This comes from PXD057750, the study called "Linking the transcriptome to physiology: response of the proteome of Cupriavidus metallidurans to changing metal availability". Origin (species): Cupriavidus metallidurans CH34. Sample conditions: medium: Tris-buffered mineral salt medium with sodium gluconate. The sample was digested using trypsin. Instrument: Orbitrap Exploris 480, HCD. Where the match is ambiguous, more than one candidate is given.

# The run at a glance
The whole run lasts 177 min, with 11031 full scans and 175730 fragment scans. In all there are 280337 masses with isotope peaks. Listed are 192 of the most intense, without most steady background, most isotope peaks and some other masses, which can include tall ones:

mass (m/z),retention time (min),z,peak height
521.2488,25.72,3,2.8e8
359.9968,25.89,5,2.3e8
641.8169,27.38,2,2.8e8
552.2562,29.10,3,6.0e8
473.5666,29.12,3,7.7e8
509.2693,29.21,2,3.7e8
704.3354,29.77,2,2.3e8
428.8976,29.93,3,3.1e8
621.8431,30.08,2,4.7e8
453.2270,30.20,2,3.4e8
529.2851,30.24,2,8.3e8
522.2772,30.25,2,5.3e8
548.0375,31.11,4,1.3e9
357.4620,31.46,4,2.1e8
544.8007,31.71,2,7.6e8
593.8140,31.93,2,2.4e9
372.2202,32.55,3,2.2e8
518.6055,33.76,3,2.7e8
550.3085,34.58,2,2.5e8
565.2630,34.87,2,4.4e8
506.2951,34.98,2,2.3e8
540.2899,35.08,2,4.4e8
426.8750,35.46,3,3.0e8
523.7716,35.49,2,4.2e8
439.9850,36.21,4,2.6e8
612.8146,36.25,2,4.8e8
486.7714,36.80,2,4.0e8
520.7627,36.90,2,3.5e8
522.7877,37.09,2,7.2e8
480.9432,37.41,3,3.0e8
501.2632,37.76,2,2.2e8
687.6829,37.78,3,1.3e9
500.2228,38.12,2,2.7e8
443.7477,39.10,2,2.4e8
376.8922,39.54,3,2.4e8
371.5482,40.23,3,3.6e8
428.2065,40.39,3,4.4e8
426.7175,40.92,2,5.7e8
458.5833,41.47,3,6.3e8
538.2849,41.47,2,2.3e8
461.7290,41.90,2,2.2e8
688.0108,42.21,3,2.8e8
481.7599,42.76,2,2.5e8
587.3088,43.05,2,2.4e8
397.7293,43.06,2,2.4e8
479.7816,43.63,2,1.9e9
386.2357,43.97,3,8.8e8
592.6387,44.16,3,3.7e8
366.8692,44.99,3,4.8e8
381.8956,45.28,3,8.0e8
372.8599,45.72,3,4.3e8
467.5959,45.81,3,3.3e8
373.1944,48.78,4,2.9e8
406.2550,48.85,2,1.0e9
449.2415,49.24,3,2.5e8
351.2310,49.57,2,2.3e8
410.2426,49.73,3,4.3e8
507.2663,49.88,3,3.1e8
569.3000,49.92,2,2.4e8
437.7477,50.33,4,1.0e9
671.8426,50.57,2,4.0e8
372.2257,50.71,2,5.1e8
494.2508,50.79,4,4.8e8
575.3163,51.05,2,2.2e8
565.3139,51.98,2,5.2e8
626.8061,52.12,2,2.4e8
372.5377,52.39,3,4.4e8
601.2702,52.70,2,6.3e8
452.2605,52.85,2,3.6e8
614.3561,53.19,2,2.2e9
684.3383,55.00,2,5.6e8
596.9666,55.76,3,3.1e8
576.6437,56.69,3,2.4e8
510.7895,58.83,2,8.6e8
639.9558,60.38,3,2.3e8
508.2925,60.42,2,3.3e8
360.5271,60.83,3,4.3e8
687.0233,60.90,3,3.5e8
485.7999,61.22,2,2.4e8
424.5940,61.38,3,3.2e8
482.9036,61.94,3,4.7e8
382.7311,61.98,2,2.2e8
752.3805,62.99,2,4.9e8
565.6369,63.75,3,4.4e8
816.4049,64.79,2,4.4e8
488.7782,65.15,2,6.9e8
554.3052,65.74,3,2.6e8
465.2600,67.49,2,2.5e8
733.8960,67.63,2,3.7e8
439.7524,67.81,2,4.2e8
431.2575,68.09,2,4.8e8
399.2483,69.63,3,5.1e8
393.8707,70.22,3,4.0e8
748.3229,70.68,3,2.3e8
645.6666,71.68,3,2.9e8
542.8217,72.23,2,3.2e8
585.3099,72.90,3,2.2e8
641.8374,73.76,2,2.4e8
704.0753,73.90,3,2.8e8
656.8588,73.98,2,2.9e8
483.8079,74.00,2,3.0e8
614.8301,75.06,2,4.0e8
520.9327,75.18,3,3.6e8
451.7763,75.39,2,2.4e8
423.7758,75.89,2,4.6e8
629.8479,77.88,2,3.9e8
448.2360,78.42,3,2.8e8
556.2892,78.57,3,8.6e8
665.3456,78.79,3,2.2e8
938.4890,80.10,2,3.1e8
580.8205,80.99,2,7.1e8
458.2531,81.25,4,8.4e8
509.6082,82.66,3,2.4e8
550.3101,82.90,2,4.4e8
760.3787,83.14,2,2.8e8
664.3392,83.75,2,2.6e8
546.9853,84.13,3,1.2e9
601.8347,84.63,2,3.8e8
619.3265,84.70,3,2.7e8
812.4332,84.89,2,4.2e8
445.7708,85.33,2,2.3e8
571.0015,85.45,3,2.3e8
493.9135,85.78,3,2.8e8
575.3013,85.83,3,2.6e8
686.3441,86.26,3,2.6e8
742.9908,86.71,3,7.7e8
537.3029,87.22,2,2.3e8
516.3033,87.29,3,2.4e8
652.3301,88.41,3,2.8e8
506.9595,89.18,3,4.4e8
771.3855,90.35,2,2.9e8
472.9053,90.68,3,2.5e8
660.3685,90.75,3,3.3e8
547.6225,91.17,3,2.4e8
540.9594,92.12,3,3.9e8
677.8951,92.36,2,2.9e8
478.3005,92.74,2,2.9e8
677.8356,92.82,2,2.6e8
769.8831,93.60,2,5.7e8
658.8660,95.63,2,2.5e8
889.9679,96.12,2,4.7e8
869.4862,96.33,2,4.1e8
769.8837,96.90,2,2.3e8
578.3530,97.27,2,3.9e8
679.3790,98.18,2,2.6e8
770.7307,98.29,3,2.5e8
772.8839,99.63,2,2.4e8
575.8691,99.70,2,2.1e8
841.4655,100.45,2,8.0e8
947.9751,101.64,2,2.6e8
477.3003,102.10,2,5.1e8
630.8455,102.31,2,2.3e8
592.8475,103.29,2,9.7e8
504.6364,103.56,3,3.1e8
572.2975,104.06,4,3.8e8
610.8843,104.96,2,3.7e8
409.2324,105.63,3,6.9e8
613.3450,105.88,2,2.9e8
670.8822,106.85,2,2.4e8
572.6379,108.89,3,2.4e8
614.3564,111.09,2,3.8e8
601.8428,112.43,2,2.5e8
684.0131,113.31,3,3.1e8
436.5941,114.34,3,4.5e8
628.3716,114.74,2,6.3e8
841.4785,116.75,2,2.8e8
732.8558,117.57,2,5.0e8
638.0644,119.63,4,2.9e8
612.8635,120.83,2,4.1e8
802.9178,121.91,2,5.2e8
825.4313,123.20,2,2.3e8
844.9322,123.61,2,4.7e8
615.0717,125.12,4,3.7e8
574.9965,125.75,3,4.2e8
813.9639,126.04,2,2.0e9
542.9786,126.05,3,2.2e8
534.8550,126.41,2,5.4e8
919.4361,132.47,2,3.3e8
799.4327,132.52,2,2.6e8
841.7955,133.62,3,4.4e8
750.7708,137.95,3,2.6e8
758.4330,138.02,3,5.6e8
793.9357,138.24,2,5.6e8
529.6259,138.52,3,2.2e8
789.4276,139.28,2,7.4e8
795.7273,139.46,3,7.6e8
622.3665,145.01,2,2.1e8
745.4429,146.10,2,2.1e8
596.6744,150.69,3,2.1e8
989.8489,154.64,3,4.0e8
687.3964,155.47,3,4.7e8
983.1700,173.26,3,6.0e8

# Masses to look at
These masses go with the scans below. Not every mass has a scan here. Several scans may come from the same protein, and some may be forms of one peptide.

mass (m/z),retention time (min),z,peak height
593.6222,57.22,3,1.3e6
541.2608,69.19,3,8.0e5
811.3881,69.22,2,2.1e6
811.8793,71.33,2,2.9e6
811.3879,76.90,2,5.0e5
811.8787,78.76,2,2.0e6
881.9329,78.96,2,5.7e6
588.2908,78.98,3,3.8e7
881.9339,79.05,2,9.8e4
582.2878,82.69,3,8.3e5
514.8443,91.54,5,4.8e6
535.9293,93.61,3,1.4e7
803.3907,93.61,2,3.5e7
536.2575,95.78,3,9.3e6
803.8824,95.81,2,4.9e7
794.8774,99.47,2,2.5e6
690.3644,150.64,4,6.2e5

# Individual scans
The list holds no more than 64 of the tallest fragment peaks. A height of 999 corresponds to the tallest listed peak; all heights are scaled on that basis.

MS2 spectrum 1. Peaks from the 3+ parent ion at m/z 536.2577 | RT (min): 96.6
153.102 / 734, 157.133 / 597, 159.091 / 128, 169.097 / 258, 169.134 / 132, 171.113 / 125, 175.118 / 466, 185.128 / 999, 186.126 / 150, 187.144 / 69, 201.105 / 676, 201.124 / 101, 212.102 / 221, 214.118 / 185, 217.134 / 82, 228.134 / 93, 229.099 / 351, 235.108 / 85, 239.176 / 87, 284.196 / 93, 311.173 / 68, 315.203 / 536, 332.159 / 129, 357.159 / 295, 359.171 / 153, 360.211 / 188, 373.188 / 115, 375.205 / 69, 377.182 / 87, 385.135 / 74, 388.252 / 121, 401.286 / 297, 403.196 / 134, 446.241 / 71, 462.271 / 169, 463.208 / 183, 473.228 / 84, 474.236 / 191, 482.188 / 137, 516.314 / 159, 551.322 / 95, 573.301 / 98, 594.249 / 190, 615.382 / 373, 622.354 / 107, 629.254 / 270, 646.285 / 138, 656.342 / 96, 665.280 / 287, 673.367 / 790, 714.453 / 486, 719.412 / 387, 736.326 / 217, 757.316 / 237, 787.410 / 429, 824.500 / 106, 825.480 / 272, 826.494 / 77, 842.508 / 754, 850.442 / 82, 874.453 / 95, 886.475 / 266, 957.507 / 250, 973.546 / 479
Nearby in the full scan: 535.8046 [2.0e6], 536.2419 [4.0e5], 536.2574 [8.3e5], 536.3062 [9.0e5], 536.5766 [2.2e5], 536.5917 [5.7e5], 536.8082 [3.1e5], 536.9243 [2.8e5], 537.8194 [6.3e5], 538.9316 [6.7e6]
Candidate: DPN(deam)GPFQMPAYAAVK (prob. 85%)
From: Leucine/isoleucine/valine transporter subunit, periplasmic-binding component of ABC superfamily (livK1, Q1LKG9)
Matched peaks: 719.412 (y7) | 629.254 (b6) | 757.316 (b7) | 360.211 (y7(2+)) | 482.188 (b5) | 388.252 (y4) | 622.354 (y6) | 551.322 (y5) | 850.442 (y8) | 385.135 (b4)

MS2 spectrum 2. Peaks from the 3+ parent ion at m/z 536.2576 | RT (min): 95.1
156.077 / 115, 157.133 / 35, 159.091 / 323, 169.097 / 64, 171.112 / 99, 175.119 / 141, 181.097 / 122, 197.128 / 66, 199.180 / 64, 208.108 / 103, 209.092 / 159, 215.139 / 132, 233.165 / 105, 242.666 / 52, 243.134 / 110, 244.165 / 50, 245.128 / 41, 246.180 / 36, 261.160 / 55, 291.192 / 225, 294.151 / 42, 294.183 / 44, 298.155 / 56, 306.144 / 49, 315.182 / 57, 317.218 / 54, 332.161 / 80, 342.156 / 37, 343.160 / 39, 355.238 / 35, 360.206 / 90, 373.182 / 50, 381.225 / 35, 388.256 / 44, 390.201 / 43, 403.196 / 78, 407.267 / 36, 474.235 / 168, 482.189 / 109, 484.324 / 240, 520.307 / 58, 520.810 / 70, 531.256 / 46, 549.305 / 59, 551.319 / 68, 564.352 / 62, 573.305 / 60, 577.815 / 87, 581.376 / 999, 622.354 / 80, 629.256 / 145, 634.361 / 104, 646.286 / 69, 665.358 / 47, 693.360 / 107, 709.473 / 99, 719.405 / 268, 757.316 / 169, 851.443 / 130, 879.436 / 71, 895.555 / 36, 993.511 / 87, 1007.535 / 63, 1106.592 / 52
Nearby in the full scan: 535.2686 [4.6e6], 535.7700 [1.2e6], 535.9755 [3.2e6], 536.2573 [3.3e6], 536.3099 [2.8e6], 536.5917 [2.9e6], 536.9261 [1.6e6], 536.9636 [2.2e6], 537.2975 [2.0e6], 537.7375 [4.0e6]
Same precursor as scan 1, but 2 min earlier. The peaks in common include that scan's b5, b6, b7, y4, y5, y6, y7 and y7(2+).
Candidate: DPN(deam)GPFQMPAYAAVK (prob. 90%)
From: Leucine/isoleucine/valine transporter subunit, periplasmic-binding component of ABC superfamily (livK1, Q1LKG9)
Matched peaks: 719.405 (y7) | 757.316 (b7) | 629.256 (b6) | 482.189 (b5) | 360.206 (y7(2+)) | 622.354 (y6) | 551.319 (y5) | 317.218 (y3) | 388.256 (y4) | 246.180 (y2)

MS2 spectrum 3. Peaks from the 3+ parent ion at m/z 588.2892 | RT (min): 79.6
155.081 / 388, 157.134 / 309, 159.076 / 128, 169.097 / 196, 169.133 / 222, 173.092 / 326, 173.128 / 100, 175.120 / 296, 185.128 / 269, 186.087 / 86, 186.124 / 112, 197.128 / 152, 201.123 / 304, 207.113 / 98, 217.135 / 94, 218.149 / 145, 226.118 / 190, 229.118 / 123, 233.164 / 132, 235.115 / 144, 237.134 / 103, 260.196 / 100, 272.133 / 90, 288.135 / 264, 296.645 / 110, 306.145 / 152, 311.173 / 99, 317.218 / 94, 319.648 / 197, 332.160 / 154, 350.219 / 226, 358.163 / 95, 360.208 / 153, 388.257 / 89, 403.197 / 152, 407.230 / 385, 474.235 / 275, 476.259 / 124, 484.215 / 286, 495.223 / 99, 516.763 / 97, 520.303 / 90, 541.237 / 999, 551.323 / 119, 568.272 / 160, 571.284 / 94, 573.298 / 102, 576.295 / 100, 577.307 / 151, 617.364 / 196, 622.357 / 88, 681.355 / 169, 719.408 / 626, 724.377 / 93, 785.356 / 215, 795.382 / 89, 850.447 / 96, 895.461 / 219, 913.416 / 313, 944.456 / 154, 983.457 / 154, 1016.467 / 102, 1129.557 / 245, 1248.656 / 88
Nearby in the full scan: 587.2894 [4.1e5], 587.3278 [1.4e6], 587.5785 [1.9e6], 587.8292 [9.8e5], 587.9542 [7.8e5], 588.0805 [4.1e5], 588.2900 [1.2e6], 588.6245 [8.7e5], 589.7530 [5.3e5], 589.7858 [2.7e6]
Compared with scan 1, the neutral mass is about 156.09 Da heavier. Recurring here: scan 1's y4, y5, y6, y7, y7(2+) and y8. Moved by the same mass: that scan's b4 to 541.237 (b5 here), b6 to 785.356 (b7 here), b7 to 913.416 (b8 here).
Candidate: RDPN(deam)GPFQMPAYAAVK (prob. 95%)
From: Leucine/isoleucine/valine transporter subunit, periplasmic-binding component of ABC superfamily (livK1, Q1LKG9)
Matched peaks: 541.237 (b5) | 719.408 (y7) | 913.416 (b8) | 484.215 (b4) | 474.235 (int(PAYAA)) | 785.356 (b7) | 319.648 (b6(2+)) | 332.160 (int(PAY)) | 360.208 (y7(2+)) | 306.145 (int(AYA)) | 403.197 (int(PAYA)) | 551.323 (y5) | 850.447 (y8) | 317.218 (y3) | 272.133 (b2) | 388.257 (y4) | 622.357 (y6)

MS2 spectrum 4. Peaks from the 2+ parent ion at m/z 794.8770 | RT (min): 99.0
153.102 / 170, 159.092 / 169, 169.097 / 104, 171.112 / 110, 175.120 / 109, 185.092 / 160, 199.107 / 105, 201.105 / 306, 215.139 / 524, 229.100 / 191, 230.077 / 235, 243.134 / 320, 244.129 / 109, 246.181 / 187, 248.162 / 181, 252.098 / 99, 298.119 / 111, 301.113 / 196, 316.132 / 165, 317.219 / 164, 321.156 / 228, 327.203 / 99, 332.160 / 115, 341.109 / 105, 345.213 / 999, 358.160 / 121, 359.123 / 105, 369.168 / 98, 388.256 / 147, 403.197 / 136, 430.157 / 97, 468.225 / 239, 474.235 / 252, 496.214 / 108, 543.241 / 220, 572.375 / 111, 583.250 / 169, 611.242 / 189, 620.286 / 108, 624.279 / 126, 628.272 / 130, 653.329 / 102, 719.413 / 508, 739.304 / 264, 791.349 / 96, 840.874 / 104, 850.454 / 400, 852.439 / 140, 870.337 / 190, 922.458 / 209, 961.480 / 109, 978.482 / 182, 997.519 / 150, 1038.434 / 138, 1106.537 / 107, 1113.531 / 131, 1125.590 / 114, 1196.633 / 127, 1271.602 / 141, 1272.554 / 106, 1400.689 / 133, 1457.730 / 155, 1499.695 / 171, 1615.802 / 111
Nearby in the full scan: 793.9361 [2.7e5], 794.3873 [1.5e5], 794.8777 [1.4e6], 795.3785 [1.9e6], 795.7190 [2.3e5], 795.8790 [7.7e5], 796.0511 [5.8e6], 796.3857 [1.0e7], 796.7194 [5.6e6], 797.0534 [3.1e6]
Compared with scan 2, this peptide measures about 18.01 Da lighter. The peaks in common include that scan's y2, y3, y4 and y7. Moved by the same mass: scan 2's b6 to 611.242, b7 to 739.304.
Candidate: DPN(-nh3)GPFQMPAYAAVK (prob. 65%)
From: Leucine/isoleucine/valine transporter subunit, periplasmic-binding component of ABC superfamily (livK1, Q1LKG9), if the peptide is right
Matched peaks: 719.413 (y7) | 850.454 (y8) | 739.304 (b7) | 474.235 (int(PAYAA)) | 870.337 (b8) | 611.242 (b6) | 246.181 (y2) | 583.250 (a6) | 317.219 (y3) | 185.092 (a2) | 388.256 (y4) | 1038.434 (b10) | 403.197 (int(PAYA)) | 624.279 (int(PN(-nh3)GPFQ)) | 332.160 (int(PAY)) | 1125.590 (y10) | 961.480 (y9-17) | 1272.554 (b12) | 252.098 (int(PN(-nh3)G))

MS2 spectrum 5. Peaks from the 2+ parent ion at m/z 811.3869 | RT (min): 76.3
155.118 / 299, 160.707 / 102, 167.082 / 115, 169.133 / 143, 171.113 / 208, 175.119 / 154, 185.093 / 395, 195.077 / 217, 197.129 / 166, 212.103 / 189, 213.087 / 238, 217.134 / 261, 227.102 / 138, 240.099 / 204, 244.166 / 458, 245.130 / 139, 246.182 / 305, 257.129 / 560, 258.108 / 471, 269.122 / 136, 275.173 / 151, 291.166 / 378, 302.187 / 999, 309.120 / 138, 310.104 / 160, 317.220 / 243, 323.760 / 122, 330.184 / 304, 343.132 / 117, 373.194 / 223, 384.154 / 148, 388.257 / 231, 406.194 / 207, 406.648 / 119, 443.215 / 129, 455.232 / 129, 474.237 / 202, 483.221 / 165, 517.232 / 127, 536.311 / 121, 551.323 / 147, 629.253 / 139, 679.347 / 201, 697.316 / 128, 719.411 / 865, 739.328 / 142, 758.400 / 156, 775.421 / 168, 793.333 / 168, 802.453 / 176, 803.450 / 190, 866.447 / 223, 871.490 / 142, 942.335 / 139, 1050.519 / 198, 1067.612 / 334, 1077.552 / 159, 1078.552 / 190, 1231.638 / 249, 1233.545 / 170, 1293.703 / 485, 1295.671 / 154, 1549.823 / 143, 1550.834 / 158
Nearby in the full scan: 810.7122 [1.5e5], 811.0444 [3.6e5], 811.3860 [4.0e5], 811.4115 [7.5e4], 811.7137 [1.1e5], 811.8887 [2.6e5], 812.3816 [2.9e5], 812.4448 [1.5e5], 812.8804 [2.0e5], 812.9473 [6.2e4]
Relative to scan 1, this peptide measures about 15.01 Da heavier. Recurring here: scan 1's y4, y5 and y7.
Candidate: DPNGPFQM(ox)PAYAAVK (prob. 99%)
From: Leucine/isoleucine/valine transporter subunit, periplasmic-binding component of ABC superfamily (livK1, Q1LKG9)
Matched peaks: 719.411 (y7) | 185.093 (a2) | 246.182 (y2) | 317.220 (y3) | 213.087 (b2) | 388.257 (y4) | 866.447 (y8) | 195.077 (b2-18) | 474.237 (int(PAYAA)) | 802.453 (y8-64) | 310.104 (b3-17) | 384.154 (b4) | 551.323 (y5) | 309.120 (b3-18)

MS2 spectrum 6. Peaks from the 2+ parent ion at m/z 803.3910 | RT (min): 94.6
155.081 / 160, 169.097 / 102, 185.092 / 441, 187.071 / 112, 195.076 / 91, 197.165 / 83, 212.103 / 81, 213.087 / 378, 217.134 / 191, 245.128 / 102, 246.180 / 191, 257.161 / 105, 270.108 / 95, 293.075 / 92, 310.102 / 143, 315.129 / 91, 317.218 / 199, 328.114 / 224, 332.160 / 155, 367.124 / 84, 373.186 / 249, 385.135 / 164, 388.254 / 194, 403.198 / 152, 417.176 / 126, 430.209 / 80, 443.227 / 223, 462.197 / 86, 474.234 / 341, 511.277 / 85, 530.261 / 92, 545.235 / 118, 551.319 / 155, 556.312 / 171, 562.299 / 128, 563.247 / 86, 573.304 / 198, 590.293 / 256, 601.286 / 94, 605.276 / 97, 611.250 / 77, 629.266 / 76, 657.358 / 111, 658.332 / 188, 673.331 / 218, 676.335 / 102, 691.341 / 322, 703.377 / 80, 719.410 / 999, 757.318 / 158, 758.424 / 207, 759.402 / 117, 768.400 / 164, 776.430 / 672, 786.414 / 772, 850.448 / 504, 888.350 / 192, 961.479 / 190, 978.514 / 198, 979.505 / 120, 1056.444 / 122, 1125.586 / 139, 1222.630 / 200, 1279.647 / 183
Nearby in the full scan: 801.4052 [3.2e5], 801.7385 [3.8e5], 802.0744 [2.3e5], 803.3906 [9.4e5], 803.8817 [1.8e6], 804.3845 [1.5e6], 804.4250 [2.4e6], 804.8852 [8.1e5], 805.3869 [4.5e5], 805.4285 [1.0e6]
Compared with scan 2, this peptide measures about 0.98 Da lighter. Recurring here: scan 2's y2, y3, y4, y5 and y7.
Candidate: DPNGPFQMPAYAAVK (prob. 99%)
From: Leucine/isoleucine/valine transporter subunit, periplasmic-binding component of ABC superfamily (livK1, Q1LKG9)
Matched peaks: 719.410 (y7) | 850.448 (y8) | 185.092 (a2) | 213.087 (b2) | 474.234 (int(PAYAA)) | 373.186 (int(PFQ)) | 1222.630 (y11) | 317.218 (y3) | 573.304 (int(PAYAAV)) | 978.514 (y9) | 388.254 (y4) | 246.180 (y2) | 961.479 (y9-17) | 1279.647 (y12) | 332.160 (int(PAY)) | 551.319 (y5) | 403.198 (int(PAYA)) | 310.102 (b3-17) | 1125.586 (y10) | 195.076 (b2-18) | 367.124 (b4-17) | 430.209 (int(GPFQ)) | 611.250 (b6-17)

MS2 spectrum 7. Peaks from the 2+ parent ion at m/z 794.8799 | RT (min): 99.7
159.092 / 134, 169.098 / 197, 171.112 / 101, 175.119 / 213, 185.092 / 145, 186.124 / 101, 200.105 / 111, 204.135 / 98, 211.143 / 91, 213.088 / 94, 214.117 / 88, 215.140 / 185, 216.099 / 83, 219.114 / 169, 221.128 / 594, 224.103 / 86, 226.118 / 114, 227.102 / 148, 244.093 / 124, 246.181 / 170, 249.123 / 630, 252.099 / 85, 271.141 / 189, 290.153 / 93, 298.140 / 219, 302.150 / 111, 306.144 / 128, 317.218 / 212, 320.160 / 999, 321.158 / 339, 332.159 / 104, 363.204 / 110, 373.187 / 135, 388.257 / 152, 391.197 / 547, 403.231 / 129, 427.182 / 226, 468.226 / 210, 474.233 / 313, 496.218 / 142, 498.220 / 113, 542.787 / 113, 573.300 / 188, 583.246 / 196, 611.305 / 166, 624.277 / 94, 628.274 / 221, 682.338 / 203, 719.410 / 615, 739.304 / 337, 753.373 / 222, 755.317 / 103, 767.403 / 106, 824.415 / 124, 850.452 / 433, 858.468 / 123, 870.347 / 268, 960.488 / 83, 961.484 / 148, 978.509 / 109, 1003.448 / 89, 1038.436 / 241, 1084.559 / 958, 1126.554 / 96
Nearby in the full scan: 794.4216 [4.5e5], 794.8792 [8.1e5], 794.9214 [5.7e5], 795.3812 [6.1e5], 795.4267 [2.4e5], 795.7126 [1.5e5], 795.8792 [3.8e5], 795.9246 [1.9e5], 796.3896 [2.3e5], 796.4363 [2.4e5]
Against scan 6, the neutral mass is about 17.02 Da lighter. Shared peaks include scan 6's b2, y2, y3, y4, y7, y8 and y9.
Candidate: DPN(-nh3)GPFQMPAYAAVK (prob. 70%)
From: Leucine/isoleucine/valine transporter subunit, periplasmic-binding component of ABC superfamily (livK1, Q1LKG9), if the peptide is right
Matched peaks: 719.410 (y7) | 850.452 (y8) | 739.304 (b7) | 474.233 (int(PAYAA)) | 870.347 (b8) | 1038.436 (b10) | 317.218 (y3) | 573.300 (int(PAYAAV)) | 246.181 (y2) | 388.257 (y4) | 961.484 (y9-17) | 185.092 (a2) | 496.218 (int(PN(-nh3)GPF)) | 373.187 (int(PFQ)) | 306.144 (int(AYA)) | 302.150 (int(GPF)) | 978.509 (y9) | 332.159 (int(PAY)) | 213.088 (b2) | 624.277 (int(PN(-nh3)GPFQ)) | 252.099 (int(PN(-nh3)G))

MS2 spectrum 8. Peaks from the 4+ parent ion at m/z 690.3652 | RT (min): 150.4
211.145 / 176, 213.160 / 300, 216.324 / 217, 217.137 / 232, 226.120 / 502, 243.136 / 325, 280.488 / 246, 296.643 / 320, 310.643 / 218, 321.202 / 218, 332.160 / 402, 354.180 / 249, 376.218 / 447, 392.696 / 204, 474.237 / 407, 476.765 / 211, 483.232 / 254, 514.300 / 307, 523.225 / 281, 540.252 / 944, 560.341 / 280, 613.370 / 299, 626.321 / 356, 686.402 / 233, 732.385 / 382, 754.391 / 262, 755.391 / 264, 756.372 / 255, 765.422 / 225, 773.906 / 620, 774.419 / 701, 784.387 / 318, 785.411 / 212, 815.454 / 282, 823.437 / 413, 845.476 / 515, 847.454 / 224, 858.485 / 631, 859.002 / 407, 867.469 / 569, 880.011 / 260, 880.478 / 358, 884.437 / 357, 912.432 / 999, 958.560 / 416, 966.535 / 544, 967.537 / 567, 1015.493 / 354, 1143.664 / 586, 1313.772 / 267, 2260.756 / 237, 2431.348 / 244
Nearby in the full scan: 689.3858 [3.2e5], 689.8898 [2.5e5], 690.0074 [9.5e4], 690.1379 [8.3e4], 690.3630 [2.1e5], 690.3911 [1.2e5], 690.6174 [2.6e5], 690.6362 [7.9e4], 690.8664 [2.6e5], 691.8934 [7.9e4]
Candidate: RDPNGPFQMPAYAAVK(cam)IIGDAITGAK (prob. 40%)
From: Leucine/isoleucine/valine transporter subunit, periplasmic-binding component of ABC superfamily (livK1, Q1LKG9), if the peptide is right
Matched peaks: 912.432 (b8) | 540.252 (b5) | 858.485 (y17(2+)) | 1143.664 (y11) | 845.476 (y9) | 376.218 (y4) | 958.560 (y10) | 474.237 (int(PAYAA)) | 332.160 (int(PAY)) | 732.385 (y8) | 884.437 (a8) | 784.387 (b7) | 613.370 (y12-17(2+)) | 523.225 (b5-17) | 560.341 (y6) | 1313.772 (y13) | 483.232 (b4) | 310.643 (b6-17(2+)) | 392.696 (b7(2+))

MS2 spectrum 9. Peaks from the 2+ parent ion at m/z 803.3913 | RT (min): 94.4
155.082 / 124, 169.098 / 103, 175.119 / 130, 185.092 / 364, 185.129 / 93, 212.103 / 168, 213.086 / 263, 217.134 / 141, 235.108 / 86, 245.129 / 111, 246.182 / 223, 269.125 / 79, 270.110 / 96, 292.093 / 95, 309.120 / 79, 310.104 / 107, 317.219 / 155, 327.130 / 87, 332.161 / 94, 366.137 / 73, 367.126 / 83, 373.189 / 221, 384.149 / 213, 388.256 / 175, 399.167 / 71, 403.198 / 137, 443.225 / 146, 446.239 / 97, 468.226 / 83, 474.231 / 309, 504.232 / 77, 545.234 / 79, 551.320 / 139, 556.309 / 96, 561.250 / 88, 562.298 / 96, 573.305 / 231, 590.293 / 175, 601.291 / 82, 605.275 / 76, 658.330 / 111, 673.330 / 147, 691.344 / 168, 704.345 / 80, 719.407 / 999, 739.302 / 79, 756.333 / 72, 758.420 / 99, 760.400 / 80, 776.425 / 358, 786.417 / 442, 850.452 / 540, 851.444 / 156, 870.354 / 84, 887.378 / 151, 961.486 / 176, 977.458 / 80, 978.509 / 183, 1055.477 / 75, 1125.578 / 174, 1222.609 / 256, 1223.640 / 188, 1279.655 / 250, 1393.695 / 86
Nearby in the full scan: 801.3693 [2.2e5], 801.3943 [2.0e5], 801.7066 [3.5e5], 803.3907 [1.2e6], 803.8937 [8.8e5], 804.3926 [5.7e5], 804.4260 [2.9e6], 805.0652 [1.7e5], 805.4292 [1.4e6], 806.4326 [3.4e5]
The same precursor as scan 6 and at about the same time. Recurring here: that scan's y3, y4, y5, y7, y8, y9, y10 and y12.
Candidate: DPNGPFQMPAYAAVK (prob. 99%)
From: Leucine/isoleucine/valine transporter subunit, periplasmic-binding component of ABC superfamily (livK1, Q1LKG9)
Matched peaks: 719.407 (y7) | 850.452 (y8) | 185.092 (a2) | 213.086 (b2) | 1279.655 (y12) | 573.305 (int(PAYAAV)) | 246.182 (y2) | 373.189 (int(PFQ)) | 384.149 (b4) | 978.509 (y9) | 961.486 (y9-17) | 388.256 (y4) | 1125.578 (y10) | 212.103 (int(PN)) | 317.219 (y3) | 887.378 (b8) | 217.134 (int(PF-28)) | 551.320 (y5) | 403.198 (int(PAYA)) | 155.082 (int(GP)) | 245.129 (int(PF)) | 310.104 (b3-17) | 169.098 (int(PA)) | 332.161 (int(PAY)) | 327.130 (b3) | 1393.695 (y13) | 235.108 (int(AY)) | 870.354 (b8-17) | 367.126 (b4-17) | 269.125 (int(PNG)) | 309.120 (b3-18) | 739.302 (b7-17) | 504.232 (int(PFQM)) | 756.333 (b7)

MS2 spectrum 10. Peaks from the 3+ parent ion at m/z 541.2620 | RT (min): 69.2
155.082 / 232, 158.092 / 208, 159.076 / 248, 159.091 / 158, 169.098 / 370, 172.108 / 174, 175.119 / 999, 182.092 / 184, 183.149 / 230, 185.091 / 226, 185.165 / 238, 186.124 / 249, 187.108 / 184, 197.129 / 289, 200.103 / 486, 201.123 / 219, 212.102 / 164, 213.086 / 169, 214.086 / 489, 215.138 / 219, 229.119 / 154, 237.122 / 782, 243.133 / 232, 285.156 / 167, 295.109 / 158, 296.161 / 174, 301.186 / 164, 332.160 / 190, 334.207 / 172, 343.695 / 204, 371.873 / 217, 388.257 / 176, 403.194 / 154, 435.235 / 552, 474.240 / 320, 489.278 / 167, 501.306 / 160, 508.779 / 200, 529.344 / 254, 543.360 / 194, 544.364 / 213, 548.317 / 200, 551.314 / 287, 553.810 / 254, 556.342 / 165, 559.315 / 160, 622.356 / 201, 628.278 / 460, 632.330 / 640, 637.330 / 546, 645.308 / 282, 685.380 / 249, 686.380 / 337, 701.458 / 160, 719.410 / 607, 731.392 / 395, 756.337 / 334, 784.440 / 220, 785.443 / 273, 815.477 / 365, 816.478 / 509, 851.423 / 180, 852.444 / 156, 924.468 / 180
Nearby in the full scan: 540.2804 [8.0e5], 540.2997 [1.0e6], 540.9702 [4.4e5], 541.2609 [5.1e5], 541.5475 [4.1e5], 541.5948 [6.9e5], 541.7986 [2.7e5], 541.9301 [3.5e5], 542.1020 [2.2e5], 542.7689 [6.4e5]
The same neutral mass as scan 5, in a different charge state, but 7 min earlier. Recurring here: scan 5's b2, y4, y5 and y7.
Candidate: DPNGPFQM(ox)PAYAAVK (prob. 90%)
From: Leucine/isoleucine/valine transporter subunit, periplasmic-binding component of ABC superfamily (livK1, Q1LKG9)
Matched peaks: 719.410 (y7) | 628.278 (b6) | 756.337 (b7) | 551.314 (y5) | 185.091 (a2) | 622.356 (y6) | 388.257 (y4) | 213.086 (b2)

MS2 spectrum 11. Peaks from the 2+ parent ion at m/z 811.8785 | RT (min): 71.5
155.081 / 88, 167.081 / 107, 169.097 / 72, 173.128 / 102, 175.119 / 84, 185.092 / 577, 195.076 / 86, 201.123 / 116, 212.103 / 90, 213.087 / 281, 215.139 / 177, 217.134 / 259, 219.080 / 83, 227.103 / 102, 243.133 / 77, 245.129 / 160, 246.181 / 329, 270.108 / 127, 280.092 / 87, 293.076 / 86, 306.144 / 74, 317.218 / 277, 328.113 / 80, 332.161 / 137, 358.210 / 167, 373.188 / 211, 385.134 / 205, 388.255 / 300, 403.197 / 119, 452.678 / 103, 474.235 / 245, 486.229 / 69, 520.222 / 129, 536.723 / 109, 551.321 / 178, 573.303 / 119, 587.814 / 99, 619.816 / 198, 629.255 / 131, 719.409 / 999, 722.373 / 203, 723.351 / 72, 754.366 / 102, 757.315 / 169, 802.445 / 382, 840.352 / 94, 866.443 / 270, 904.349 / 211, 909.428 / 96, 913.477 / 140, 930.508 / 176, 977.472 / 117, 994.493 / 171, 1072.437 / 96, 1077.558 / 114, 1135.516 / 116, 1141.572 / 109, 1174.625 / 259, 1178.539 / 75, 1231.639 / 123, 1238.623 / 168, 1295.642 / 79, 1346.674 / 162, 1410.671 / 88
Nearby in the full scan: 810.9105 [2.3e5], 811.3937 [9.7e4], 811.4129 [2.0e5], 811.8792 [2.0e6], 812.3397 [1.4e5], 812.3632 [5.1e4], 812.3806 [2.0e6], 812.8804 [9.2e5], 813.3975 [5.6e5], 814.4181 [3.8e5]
Relative to scan 10, the neutral mass is about 0.98 Da heavier. The peaks in common include scan 10's b2, y4, y5 and y7. Moved by the same mass: scan 10's b6 to 629.255, b7 to 757.315.
Candidate: DPN(deam)GPFQM(ox)PAYAAVK (prob. 99%)
From: Leucine/isoleucine/valine transporter subunit, periplasmic-binding component of ABC superfamily (livK1, Q1LKG9)
Matched peaks: 719.409 (y7) | 185.092 (a2) | 802.445 (y8-64) | 246.181 (y2) | 388.255 (y4) | 213.087 (b2) | 317.218 (y3) | 866.443 (y8) | 217.134 (int(PF-28)) | 1174.625 (y11-64) | 474.235 (int(PAYAA)) | 373.188 (int(PFQ)) | 904.349 (b8) | 385.134 (b4) | 619.816 (y11(2+)) | 551.321 (y5) | 930.508 (y9-64) | 994.493 (y9) | 757.315 (b7) | 1238.623 (y11) | 1346.674 (y13-64) | 245.129 (int(PF)) | 332.161 (int(PAY)) | 629.255 (b6) | 520.222 (int(PFQM(ox))) | 270.108 (int(PN(deam)G)) | 1231.639 (y12-64) | 403.197 (int(PAYA)) | 573.303 (int(PAYAAV)) | 977.472 (y9-17) | 1141.572 (y10) | 754.366 (y14(2+)) | 587.814 (y11-64(2+)) | 1072.437 (b10) | 840.352 (b8-64) | 155.081 (int(GP)) | 1410.671 (y13) | 195.076 (b2-18) | 328.113 (b3) | 1295.642 (y12) | 306.144 (int(AYA)) | 169.097 (int(PA))

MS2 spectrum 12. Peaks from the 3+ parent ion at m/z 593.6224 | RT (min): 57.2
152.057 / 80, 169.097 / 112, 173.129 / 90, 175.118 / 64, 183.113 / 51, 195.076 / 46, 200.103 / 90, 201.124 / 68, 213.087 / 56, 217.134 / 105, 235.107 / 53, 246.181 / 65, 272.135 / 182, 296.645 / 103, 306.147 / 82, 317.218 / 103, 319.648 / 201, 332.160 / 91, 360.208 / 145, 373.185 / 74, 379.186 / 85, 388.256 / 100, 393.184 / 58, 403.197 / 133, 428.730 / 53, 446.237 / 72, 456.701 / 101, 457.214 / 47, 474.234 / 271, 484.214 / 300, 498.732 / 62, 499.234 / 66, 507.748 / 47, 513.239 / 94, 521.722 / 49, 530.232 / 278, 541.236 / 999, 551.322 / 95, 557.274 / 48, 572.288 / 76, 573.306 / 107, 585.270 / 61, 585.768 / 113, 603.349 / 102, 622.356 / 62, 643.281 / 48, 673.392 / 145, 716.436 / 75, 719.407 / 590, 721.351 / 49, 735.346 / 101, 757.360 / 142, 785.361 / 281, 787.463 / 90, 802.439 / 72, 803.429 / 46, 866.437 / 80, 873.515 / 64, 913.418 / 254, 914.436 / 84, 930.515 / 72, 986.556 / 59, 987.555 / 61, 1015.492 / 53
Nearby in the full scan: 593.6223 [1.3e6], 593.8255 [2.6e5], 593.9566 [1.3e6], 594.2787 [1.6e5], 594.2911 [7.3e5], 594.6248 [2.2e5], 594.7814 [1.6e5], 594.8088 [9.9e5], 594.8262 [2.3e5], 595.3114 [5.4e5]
Against scan 3, the neutral mass is about 16.00 Da heavier. The peaks in common include scan 3's b7, b8, y3, y4, y5, y6, y7 and y7(2+). Moved by the same mass: scan 3's y8 to 866.437.
Candidate: RDPN(deam)GPFQM(ox)PAYAAVK (prob. 98%)
From: Leucine/isoleucine/valine transporter subunit, periplasmic-binding component of ABC superfamily (livK1, Q1LKG9)
Matched peaks: 541.236 (b5) | 719.407 (y7) | 484.214 (b4) | 785.361 (b7) | 474.234 (int(PAYAA)) | 913.418 (b8) | 319.648 (b6(2+)) | 272.135 (b2) | 360.208 (y7(2+)) | 757.360 (a7) | 403.197 (int(PAYA)) | 169.097 (int(PA)) | 573.306 (int(PAYAAV)) | 317.218 (y3) | 388.256 (y4) | 551.322 (y5) | 513.239 (a5) | 332.160 (int(PAY)) | 306.147 (int(AYA)) | 866.437 (y8) | 572.288 (precursor-64(3+)) | 373.185 (int(PFQ)) | 246.181 (y2) | 622.356 (y6) | 393.184 (b7(2+)) | 213.087 (int(DP)) | 235.107 (int(AY)) | 521.722 (b9-18(2+)) | 457.214 (b8(2+))

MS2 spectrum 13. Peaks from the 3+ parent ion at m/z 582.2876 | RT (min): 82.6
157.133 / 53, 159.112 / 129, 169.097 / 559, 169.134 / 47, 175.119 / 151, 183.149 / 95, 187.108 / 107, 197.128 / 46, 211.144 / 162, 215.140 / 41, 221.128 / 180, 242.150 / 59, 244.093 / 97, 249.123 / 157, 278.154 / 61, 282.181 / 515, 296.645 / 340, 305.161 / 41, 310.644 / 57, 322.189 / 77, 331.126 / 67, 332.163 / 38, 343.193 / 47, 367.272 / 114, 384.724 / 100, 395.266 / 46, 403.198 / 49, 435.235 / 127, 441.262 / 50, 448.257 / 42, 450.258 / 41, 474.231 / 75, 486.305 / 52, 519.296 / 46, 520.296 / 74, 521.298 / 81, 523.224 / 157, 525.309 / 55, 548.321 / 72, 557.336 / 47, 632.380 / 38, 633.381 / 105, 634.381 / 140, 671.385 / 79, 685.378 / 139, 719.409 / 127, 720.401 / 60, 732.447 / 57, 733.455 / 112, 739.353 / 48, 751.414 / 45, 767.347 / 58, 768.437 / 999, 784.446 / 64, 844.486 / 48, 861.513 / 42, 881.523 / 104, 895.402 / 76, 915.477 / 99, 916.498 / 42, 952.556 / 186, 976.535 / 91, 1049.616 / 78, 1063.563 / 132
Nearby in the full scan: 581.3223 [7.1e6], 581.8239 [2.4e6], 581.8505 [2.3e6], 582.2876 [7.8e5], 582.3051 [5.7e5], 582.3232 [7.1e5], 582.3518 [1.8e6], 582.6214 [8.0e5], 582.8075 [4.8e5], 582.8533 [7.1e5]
Candidate: RDPN(-nh3)GPFQMPAYAAVK (prob. 35%)
From: Leucine/isoleucine/valine transporter subunit, periplasmic-binding component of ABC superfamily (livK1, Q1LKG9), if the peptide is right
Matched peaks: 523.224 (b5) | 159.112 (y3(2+)) | 719.409 (y7) | 895.402 (b8) | 767.347 (b7) | 310.644 (b6(2+)) | 739.353 (a7)

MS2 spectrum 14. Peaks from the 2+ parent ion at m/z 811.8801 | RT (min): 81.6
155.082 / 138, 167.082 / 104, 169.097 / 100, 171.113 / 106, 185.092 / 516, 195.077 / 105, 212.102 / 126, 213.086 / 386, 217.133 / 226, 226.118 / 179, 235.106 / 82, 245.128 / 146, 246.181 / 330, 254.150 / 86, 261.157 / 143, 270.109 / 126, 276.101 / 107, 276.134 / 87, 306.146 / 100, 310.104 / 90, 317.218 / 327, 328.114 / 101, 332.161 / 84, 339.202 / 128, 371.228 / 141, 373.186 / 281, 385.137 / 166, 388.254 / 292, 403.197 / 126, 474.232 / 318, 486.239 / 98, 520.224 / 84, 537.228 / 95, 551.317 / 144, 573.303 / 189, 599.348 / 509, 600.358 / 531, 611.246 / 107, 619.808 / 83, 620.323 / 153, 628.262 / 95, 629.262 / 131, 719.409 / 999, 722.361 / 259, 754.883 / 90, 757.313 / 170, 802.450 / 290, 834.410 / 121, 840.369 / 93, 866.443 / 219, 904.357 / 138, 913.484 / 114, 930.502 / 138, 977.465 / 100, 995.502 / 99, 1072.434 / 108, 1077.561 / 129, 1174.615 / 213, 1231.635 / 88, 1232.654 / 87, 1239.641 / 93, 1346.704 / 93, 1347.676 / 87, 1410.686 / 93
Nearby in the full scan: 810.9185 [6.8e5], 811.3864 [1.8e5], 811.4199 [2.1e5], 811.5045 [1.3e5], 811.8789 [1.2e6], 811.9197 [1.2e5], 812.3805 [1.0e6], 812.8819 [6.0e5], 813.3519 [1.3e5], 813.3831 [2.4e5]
The same precursor as scan 11, but 10 min later. The peaks in common include scan 11's y2, y3, y4, y5, y7, y8, y11(2+) and y13.
Candidate: DPN(deam)GPFQM(ox)PAYAAVK (prob. 99%)
From: Leucine/isoleucine/valine transporter subunit, periplasmic-binding component of ABC superfamily (livK1, Q1LKG9)
Matched peaks: 719.409 (y7) | 185.092 (a2) | 213.086 (b2) | 246.181 (y2) | 317.218 (y3) | 474.232 (int(PAYAA)) | 388.254 (y4) | 802.450 (y8-64) | 373.186 (int(PFQ)) | 217.133 (int(PF-28)) | 866.443 (y8) | 573.303 (int(PAYAAV)) | 757.313 (b7) | 385.137 (b4) | 245.128 (int(PF)) | 551.317 (y5) | 371.228 (y4-17) | 155.082 (int(GP)) | 904.357 (b8) | 930.502 (y9-64) | 629.262 (b6) | 403.197 (int(PAYA)) | 270.109 (int(PN(deam)G)) | 1072.434 (b10) | 276.101 (int(QM(ox))) | 611.246 (b6-18) | 171.113 (int(AV)) | 195.077 (b2-18) | 328.114 (b3) | 977.465 (y9-17) | 306.146 (int(AYA)) | 169.097 (int(PA)) | 1410.686 (y13) | 310.104 (b3-18) | 276.134 (int(FQ)) | 520.224 (int(PFQM(ox))) | 332.161 (int(PAY)) | 619.808 (y11(2+)) | 235.106 (int(AY))

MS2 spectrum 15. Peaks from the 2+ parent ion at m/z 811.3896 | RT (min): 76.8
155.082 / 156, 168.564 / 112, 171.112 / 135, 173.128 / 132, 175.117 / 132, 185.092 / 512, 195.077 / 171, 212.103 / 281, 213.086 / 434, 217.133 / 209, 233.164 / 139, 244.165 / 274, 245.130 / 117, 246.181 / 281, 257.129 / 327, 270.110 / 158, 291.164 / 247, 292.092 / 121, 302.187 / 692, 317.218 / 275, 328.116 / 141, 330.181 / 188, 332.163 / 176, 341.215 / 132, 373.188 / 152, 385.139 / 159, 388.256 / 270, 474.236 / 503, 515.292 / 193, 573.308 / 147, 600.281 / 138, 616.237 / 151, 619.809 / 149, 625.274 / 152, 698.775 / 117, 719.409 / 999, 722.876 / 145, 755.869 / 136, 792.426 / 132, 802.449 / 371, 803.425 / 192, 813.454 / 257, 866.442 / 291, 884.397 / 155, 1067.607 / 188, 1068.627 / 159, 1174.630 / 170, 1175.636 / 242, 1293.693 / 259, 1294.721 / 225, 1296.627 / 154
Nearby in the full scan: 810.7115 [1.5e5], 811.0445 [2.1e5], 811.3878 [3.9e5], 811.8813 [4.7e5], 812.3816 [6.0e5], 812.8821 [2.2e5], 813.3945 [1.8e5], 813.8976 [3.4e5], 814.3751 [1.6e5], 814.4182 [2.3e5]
The same neutral mass as scan 10, at another charge, but 8 min later. Recurring here: that scan's b2, y4 and y7.
Candidate: DPNGPFQM(ox)PAYAAVK (prob. 99%)
From: Leucine/isoleucine/valine transporter subunit, periplasmic-binding component of ABC superfamily (livK1, Q1LKG9)
Matched peaks: 719.409 (y7) | 185.092 (a2) | 474.236 (int(PAYAA)) | 213.086 (b2) | 802.449 (y8-64) | 866.442 (y8) | 246.181 (y2) | 317.218 (y3) | 388.256 (y4) | 1175.636 (y11-64 M+1) | 195.077 (b2-18) | 1174.630 (y11-64) | 373.188 (int(PFQ)) | 619.809 (y11(2+))

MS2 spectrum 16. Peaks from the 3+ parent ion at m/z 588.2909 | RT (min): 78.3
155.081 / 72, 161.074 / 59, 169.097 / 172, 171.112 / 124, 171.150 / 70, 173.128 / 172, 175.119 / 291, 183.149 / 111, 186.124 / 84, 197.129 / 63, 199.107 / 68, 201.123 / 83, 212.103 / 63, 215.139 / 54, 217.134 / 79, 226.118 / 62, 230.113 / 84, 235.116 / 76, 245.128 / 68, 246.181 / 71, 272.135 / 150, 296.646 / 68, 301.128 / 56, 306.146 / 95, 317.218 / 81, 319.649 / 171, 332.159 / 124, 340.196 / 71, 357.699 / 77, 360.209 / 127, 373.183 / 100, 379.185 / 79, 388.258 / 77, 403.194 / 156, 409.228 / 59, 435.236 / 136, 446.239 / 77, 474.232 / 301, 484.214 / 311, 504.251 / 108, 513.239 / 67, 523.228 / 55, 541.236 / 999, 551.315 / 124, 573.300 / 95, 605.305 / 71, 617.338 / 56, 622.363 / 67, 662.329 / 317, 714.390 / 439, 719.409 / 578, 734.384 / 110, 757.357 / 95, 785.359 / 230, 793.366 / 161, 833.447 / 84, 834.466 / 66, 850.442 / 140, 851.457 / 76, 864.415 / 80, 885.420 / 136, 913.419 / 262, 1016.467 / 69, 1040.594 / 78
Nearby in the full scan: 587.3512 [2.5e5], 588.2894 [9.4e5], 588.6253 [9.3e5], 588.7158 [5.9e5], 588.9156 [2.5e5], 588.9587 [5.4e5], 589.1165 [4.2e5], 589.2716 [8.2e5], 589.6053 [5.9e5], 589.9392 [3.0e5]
Same precursor as scan 3. Shared peaks include scan 3's b8, y3, y4, y5, y6, y7, y7(2+) and y8.
Candidate: RDPN(deam)GPFQMPAYAAVK (prob. 98%)
From: Leucine/isoleucine/valine transporter subunit, periplasmic-binding component of ABC superfamily (livK1, Q1LKG9)
Matched peaks: 541.236 (b5) | 719.409 (y7) | 484.214 (b4) | 474.232 (int(PAYAA)) | 913.419 (b8) | 785.359 (b7) | 319.649 (b6(2+)) | 403.194 (int(PAYA)) | 272.135 (b2) | 850.442 (y8) | 885.420 (a8) | 360.209 (y7(2+)) | 551.315 (y5) | 332.159 (int(PAY)) | 573.300 (int(PAYAAV)) | 306.146 (int(AYA)) | 317.218 (y3) | 388.258 (y4) | 246.181 (y2) | 513.239 (a5) | 622.363 (y6) | 523.228 (b5-18)

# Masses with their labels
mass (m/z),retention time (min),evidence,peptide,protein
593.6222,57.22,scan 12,RDPN(deam)GPFQM(ox)PAYAAVK,livK1
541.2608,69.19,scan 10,DPNGPFQM(ox)PAYAAVK,livK1
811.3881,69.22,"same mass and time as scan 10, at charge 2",DPNGPFQM(ox)PAYAAVK,livK1
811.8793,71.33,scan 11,DPN(deam)GPFQM(ox)PAYAAVK,livK1
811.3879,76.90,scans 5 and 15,DPNGPFQM(ox)PAYAAVK,livK1
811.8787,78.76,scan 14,DPN(deam)GPFQM(ox)PAYAAVK,livK1
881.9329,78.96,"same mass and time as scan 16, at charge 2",RDPN(deam)GPFQMPAYAAVK,livK1
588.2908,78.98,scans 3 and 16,RDPN(deam)GPFQMPAYAAVK,livK1
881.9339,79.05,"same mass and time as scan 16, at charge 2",RDPN(deam)GPFQMPAYAAVK,livK1
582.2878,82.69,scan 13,RDPN(-nh3)GPFQMPAYAAVK (only a guess),"livK1, if the peptide is right"
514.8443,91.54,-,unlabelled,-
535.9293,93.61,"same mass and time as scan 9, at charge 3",DPNGPFQMPAYAAVK,livK1
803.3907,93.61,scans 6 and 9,DPNGPFQMPAYAAVK,livK1
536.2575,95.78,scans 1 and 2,DPN(deam)GPFQMPAYAAVK,livK1
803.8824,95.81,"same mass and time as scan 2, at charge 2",DPN(deam)GPFQMPAYAAVK,livK1
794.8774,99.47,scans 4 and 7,DPN(-nh3)GPFQMPAYAAVK (uncertain),"livK1, if the peptide is right"
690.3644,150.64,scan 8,RDPNGPFQMPAYAAVK(cam)IIGDAITGAK (only a guess),"livK1, if the peptide is right"

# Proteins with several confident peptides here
- Scans 1, 2, 3, 5, 6, 9, 10, 11, 12, 14, 15 and 16: 2 peptides of Leucine/isoleucine/valine transporter subunit, periplasmic-binding component of ABC superfamily (livK1, Q1LKG9). These scans cover residues 299-314 of its 375 residues. Scans 4, 7, 8 and 13 may belong here too.